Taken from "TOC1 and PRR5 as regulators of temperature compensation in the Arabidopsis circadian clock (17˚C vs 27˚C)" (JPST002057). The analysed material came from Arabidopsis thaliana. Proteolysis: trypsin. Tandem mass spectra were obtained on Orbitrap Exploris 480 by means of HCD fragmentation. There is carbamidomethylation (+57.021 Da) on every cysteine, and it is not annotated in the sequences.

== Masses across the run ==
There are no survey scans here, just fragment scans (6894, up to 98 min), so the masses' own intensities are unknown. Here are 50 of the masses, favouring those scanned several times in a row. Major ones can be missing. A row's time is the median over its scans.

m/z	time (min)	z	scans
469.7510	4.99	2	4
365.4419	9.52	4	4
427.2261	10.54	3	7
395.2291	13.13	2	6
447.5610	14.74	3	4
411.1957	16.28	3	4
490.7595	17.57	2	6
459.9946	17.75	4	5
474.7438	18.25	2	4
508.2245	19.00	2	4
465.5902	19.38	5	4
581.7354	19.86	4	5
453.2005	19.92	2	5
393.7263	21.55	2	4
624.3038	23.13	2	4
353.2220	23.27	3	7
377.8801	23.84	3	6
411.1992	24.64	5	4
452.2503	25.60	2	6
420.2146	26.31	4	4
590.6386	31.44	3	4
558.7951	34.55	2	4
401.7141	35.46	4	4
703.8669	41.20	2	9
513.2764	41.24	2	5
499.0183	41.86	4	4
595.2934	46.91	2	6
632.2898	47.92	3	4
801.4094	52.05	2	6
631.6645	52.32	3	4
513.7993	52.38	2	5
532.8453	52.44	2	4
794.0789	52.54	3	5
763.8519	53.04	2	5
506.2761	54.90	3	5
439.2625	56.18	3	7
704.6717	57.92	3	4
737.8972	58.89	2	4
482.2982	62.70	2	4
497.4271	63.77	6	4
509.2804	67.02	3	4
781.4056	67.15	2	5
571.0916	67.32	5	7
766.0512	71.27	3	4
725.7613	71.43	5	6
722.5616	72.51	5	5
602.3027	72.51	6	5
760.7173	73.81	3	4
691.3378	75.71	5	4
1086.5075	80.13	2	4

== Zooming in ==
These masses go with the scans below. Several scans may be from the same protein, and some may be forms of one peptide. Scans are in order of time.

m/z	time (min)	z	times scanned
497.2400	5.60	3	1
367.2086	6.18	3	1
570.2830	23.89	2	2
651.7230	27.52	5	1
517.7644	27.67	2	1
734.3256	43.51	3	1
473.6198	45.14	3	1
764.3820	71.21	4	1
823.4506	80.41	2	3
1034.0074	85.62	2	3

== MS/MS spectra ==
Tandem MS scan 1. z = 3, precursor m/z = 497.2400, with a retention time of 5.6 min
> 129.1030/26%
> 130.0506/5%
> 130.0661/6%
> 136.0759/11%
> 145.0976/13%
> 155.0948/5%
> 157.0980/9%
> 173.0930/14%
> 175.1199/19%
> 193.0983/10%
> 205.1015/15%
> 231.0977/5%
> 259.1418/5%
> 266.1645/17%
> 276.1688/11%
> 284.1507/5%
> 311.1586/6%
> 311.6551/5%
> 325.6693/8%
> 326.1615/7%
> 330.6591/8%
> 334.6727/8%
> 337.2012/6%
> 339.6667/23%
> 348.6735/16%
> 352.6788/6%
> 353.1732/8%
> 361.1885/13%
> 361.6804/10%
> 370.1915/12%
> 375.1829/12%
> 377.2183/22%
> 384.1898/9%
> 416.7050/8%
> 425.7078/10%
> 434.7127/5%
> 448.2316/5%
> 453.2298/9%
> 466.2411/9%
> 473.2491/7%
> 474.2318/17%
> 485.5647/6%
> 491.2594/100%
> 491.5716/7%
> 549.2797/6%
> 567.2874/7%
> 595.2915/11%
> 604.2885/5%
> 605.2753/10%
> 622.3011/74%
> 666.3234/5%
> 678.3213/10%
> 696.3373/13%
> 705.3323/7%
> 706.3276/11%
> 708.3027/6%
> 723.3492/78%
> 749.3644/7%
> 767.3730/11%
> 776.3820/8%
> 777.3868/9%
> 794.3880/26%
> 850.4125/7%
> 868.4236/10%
Rank 1: HKAEETATMNTTR (very strong)
From: Protein MODIFIER OF SNC1 1 (MOS1, Q9SB63)
Matched peaks:
| m/z | ion |
|---|---|
| 491.2594 | y4 |
| 723.3492 | y6 |
| 622.3011 | y5 |
| 794.3880 | y7 |
| 339.6667 | b6-18(2+) |
| 377.2183 | y3 |
| 175.1199 | y1 |
| 474.2318 | y4-17 |
| 266.1645 | b2 |
| 348.6735 | b6(2+) |
| 173.0930 | internal-TA |
| 145.0976 | internal-TA-28 |
| 696.3373 | b6 |
| 375.1829 | b7-18(2+) |
| 767.3730 | b7 |
| 706.3276 | y6-17 |
| 276.1688 | y2 |
| 595.2915 | b5 |
| 678.3213 | b6-18 |
| 605.2753 | y5-17 |
| 425.7078 | b8-18(2+) |
| 868.4236 | b8 |
| 384.1898 | b7(2+) |
| 466.2411 | b4 |
| 353.1732 | y6-18(2+) |
| 776.3820 | y7-18 |
| 850.4125 | b8-18 |
| 705.3323 | y6-18 |
| 749.3644 | b7-18 |
| 473.2491 | y4-18 |
| 491.5716 | prec-17(3+) |
| 337.2012 | b3 |
| 259.1418 | y2-17 |
| 434.7127 | b8(2+) |
| 448.2316 | b4-18 |
| 311.6551 | y5(2+) |
| 231.0977 | internal-ET |
| 604.2885 | y5-18 |

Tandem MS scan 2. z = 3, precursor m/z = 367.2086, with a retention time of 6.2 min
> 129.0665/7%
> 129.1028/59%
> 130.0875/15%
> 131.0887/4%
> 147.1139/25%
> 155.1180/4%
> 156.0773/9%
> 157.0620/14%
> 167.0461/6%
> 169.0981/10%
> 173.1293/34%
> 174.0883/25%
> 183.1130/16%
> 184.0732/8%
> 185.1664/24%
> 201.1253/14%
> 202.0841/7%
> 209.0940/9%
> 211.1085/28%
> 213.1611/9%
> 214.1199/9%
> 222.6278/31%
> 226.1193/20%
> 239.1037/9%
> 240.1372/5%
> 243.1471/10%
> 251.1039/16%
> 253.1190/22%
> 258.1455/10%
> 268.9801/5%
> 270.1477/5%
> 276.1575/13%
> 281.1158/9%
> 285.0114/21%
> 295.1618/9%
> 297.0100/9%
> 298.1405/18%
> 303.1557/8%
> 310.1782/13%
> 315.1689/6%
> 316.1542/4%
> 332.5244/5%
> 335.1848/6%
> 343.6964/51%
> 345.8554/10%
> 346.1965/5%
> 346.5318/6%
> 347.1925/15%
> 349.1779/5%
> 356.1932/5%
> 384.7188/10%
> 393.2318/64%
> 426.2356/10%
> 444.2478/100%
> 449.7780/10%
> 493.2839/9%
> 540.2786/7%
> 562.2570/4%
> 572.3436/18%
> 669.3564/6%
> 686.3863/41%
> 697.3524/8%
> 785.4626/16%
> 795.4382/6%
Rank 1: NSLVNKPAEK (very strong)
From: Protein MODIFIER OF SNC1 1 (MOS1, Q9SB63)
Matched peaks:
| m/z | ion |
|---|---|
| 444.2478 | y4 |
| 393.2318 | y7(2+) |
| 129.1028 | y1-18 |
| 343.6964 | y6(2+) |
| 686.3863 | y6 |
| 173.1293 | internal-SL-28 |
| 222.6278 | y4(2+) |
| 174.0883 | a2 |
| 147.1139 | y1 |
| 185.1664 | internal-LV-28 |
| 298.1405 | b3-17 |
| 572.3436 | y5 |
| 183.1130 | internal-SL-18 |
| 785.4626 | y7 |
| 347.1925 | y3 |
| 130.0875 | y1-17 |
| 201.1253 | internal-SL |
| 276.1575 | y2 |
| 426.2356 | y4-18 |
| 384.7188 | y7-17(2+) |
| 169.0981 | internal-PA |
| 449.7780 | y8(2+) |
| 243.1471 | internal-NK |
| 258.1455 | y2-18 |
| 213.1611 | internal-LV |
| 214.1199 | internal-VN |
| 184.0732 | b2-18 |
| 202.0841 | b2 |
| 669.3564 | y6-17 |
| 335.1848 | y6-17(2+) |
| 315.1689 | b3 |

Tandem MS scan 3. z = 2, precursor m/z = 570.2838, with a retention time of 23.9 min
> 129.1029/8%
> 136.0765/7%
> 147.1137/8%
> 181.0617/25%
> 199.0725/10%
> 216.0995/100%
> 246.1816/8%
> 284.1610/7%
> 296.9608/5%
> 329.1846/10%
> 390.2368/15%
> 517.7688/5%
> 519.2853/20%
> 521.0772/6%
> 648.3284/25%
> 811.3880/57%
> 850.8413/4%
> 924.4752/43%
Rank 1: SQIYEEGSVK (very strong)
From: Protein MODIFIER OF SNC1 1 (MOS1, Q9SB63)
Matched peaks:
| m/z | ion |
|---|---|
| 216.0995 | b2 |
| 811.3880 | y7 |
| 924.4752 | y8 |
| 648.3284 | y6 |
| 519.2853 | y5 |
| 390.2368 | y4 |
| 329.1846 | b3 |
| 199.0725 | b2-17 |
| 129.1029 | y1-18 |
| 147.1137 | y1 |
| 246.1816 | y2 |
| 136.0765 | Imm-Y |
| 517.7688 | y9-18(2+) |

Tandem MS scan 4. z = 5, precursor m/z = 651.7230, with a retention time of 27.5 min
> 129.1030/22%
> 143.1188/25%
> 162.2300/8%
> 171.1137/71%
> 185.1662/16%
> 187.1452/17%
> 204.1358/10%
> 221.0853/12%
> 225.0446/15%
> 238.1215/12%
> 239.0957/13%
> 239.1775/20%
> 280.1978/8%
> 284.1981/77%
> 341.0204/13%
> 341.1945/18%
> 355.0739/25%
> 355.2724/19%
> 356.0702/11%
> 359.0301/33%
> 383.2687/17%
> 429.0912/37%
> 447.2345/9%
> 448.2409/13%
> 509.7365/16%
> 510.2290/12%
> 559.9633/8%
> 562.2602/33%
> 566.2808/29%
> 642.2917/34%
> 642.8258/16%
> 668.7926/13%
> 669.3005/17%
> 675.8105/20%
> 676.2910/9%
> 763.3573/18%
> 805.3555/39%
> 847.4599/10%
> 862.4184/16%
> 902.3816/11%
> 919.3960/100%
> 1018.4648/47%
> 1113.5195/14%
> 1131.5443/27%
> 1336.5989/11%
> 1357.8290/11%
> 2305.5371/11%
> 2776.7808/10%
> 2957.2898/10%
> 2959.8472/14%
Rank 1: none found
Seems to contain ions of: VALVNYGEDHGK [z=2] - b2 171.1137, y2 204.1358, b3 284.1981, y3 341.1945, y8 919.3960, y9 1018.4648, y10 1131.5443

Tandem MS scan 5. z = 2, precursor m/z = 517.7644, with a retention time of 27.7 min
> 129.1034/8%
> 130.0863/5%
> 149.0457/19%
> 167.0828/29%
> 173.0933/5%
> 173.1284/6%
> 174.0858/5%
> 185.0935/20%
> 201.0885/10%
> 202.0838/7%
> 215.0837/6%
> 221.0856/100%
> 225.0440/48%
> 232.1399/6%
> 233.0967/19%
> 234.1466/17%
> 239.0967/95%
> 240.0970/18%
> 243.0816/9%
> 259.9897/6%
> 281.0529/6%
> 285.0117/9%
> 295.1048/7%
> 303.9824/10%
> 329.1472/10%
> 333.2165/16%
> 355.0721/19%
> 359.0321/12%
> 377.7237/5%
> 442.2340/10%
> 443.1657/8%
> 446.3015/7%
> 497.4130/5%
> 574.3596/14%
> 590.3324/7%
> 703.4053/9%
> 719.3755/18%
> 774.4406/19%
Rank 1: EMAEQIVSK (very strong)
From: Protein MODIFIER OF SNC1 1 (MOS1, Q9SB63)
Matched peaks:
| m/z | ion |
|---|---|
| 233.0967 | a2 |
| 774.4406 | y7 |
| 234.1466 | y2 |
| 333.2165 | y3 |
| 574.3596 | y5 |
| 703.4053 | y6 |
| 243.0816 | b2-18 |
| 443.1657 | b4-18 |
| 129.1034 | y1-18 |
| 446.3015 | y4 |
| 130.0863 | y1-17 |

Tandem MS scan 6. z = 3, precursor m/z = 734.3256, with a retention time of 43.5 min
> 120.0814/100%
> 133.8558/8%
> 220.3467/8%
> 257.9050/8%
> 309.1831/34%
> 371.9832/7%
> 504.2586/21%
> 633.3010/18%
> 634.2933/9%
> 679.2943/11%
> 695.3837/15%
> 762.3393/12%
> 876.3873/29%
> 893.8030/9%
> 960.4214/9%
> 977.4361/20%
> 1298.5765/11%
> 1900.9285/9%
Rank 1: VSGDSSEQISSFTNEESQNR (strong)
From: Protein MODIFIER OF SNC1 1 (MOS1, Q9SB63)
Matched peaks:
| m/z | ion |
|---|---|
| 120.0814 | Imm-F |
| 876.3873 | y7 |
| 504.2586 | y4 |
| 977.4361 | y8 |
| 633.3010 | y5 |
| 762.3393 | y6 |
| 1298.5765 | y11 |
| 960.4214 | y8-17 |

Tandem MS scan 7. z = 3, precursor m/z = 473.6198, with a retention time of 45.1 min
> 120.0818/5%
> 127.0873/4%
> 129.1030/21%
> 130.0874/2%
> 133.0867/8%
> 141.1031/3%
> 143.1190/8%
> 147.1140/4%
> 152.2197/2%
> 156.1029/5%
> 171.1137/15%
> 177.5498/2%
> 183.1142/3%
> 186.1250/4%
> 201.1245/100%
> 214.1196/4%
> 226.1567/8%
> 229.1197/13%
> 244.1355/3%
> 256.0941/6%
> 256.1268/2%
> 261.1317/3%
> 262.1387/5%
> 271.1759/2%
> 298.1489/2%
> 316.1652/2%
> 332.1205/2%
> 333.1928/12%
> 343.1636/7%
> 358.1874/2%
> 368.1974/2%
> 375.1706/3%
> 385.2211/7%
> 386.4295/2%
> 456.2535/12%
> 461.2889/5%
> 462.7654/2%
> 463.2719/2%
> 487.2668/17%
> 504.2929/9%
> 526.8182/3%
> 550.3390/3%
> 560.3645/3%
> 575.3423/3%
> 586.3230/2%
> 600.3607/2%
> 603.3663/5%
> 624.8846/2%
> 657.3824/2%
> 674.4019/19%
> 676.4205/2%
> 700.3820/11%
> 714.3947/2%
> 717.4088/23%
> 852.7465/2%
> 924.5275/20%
Rank 1: VAVPKPINLPSQR (very strong)
From: Protein MODIFIER OF SNC1 1 (MOS1, Q9SB63)
Matched peaks:
| m/z | ion |
|---|---|
| 924.5275 | y8 |
| 487.2668 | y4 |
| 171.1137 | b2 |
| 143.1190 | a2 |
| 575.3423 | y10(2+) |
| 526.8182 | y9(2+) |
| 550.3390 | b11-17(2+) |
| 244.1355 | y4(2+) |
| 462.7654 | y8(2+) |
| 624.8846 | y11(2+) |
| 714.3947 | y6 |

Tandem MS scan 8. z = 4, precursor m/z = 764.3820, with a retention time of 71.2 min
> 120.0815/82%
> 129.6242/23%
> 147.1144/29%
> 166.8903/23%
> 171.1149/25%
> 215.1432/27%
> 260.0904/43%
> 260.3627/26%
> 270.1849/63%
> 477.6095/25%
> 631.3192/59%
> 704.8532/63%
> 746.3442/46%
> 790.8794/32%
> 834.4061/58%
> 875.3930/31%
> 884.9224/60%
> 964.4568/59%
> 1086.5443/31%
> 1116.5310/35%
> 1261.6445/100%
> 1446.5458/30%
Rank 1: LGVAPSKNDGFSLTSGDFPSLGAEKDTSEK (strong)
From: Protein MODIFIER OF SNC1 1 (MOS1, Q9SB63)
Matched peaks:
| m/z | ion |
|---|---|
| 1261.6445 | y12 |
| 120.0815 | Imm-F |
| 704.8532 | y13(2+) |
| 270.1849 | b3 |
| 884.9224 | y17(2+) |
| 964.4568 | y9 |
| 631.3192 | y12(2+) |
| 834.4061 | y16(2+) |
| 260.0904 | internal-SGD |
| 790.8794 | y15(2+) |
| 1086.5443 | b11 |
| 147.1144 | y1 |
| 171.1149 | b2 |

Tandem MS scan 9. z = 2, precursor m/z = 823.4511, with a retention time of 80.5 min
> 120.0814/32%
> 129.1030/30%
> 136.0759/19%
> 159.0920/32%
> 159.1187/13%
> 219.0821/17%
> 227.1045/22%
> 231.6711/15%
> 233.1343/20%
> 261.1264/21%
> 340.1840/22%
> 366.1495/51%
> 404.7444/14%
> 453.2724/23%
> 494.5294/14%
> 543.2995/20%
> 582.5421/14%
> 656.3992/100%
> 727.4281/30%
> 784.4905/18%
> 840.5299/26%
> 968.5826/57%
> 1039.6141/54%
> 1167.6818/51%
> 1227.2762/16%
Rank 1: FAM(+15.99)LGAAGAIAPEILGK (strong)
From: Photosystem I chlorophyll a/b-binding protein 3-1, chloroplastic (LHCA3, Q9SY97)
Matched peaks:
| m/z | ion |
|---|---|
| 656.3992 | y6 |
| 968.5826 | y10 |
| 1039.6141 | y11 |
| 366.1495 | b3 |
| 1167.6818 | y13 |
| 120.0814 | Imm-F |
| 727.4281 | y7 |
| 129.1030 | y1-18 |
| 840.5299 | y8 |
| 453.2724 | internal-PEIL |
| 227.1045 | internal-PE |
| 261.1264 | internal-M(+15.99)L |
| 233.1343 | internal-M(+15.99)L-28 |
| 219.0821 | internal-AM(+15.99) |

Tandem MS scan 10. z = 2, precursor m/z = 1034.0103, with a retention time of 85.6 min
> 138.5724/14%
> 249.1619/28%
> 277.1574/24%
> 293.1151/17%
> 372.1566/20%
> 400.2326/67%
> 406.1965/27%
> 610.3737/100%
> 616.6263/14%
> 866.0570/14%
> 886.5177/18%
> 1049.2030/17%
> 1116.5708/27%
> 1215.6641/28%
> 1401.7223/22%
Rank 1: IYELM(+15.99)DAVDDYIPIPQR (strong)
From: Elongation factor Tu, chloroplastic (TUFA, P17745)
Matched peaks:
| m/z | ion |
|---|---|
| 610.3737 | y5 |
| 400.2326 | y3 |
| 1215.6641 | y10 |
| 249.1619 | a2 |
| 1116.5708 | y9 |
| 406.1965 | b3 |
| 277.1574 | b2 |
| 1401.7223 | y12 |
| 886.5177 | y7 |
| 293.1151 | internal-YE |

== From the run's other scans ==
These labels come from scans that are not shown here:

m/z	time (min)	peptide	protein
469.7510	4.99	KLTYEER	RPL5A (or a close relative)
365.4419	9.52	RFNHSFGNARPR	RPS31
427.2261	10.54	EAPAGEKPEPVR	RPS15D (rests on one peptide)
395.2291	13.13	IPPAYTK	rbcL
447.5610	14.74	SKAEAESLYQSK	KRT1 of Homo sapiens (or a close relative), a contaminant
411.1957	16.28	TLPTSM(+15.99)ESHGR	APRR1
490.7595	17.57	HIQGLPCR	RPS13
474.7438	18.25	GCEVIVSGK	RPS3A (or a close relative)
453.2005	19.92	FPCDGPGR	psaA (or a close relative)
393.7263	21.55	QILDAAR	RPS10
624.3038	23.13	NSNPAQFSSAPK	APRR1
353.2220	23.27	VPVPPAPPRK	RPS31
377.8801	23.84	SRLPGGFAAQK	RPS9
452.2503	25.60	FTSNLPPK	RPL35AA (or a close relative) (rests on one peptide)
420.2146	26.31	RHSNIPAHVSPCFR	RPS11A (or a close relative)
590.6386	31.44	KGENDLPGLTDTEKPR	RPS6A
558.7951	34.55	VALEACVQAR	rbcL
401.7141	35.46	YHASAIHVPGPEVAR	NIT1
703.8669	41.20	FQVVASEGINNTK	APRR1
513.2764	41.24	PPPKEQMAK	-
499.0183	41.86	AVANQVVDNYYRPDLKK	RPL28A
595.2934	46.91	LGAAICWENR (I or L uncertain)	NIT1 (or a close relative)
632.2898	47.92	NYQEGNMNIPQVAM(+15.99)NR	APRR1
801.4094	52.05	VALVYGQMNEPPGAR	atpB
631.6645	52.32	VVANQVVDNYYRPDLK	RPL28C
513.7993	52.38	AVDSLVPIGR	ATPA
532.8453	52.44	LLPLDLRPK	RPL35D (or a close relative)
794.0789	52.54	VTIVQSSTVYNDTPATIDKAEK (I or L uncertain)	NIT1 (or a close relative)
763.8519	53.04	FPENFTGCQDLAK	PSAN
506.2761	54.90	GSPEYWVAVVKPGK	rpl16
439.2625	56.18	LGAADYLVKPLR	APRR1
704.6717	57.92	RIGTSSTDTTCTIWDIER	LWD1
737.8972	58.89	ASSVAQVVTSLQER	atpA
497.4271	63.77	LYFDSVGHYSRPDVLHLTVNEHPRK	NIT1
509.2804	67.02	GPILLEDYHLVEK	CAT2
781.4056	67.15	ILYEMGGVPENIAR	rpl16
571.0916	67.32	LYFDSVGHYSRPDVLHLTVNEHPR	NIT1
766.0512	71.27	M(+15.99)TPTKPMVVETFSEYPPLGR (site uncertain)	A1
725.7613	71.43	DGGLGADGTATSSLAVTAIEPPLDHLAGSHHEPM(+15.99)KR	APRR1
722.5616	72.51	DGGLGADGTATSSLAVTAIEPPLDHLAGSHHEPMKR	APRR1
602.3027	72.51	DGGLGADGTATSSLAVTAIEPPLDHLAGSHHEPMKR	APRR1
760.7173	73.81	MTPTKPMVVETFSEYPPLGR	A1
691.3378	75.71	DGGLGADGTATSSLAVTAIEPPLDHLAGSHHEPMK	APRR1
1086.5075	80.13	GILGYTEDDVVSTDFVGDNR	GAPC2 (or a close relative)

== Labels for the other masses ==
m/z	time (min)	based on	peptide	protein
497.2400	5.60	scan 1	HKAEETATMNTTR	MOS1
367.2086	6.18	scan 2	NSLVNKPAEK	MOS1
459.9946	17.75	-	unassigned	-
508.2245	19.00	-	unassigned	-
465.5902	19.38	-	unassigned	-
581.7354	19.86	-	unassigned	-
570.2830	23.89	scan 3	SQIYEEGSVK	MOS1
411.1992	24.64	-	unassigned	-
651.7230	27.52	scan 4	unassigned	-
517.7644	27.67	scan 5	EMAEQIVSK	MOS1
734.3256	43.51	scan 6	VSGDSSEQISSFTNEESQNR	MOS1
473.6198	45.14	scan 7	VAVPKPINLPSQR	MOS1
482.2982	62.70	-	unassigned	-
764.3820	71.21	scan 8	LGVAPSKNDGFSLTSGDFPSLGAEKDTSEK	MOS1
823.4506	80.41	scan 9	FAM(+15.99)LGAAGAIAPEILGK	LHCA3
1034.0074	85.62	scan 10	IYELM(+15.99)DAVDDYIPIPQR	TUFA

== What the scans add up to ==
- Scans 1, 2, 3, 5, 6, 7 and 8: 7 peptides of Protein MODIFIER OF SNC1 1 (MOS1, Q9SB63). These scans cover residues 25-37, 175-204, 711-720, 862-874, 912-931, 947-956 and 1021-1029 of its 1412 residues.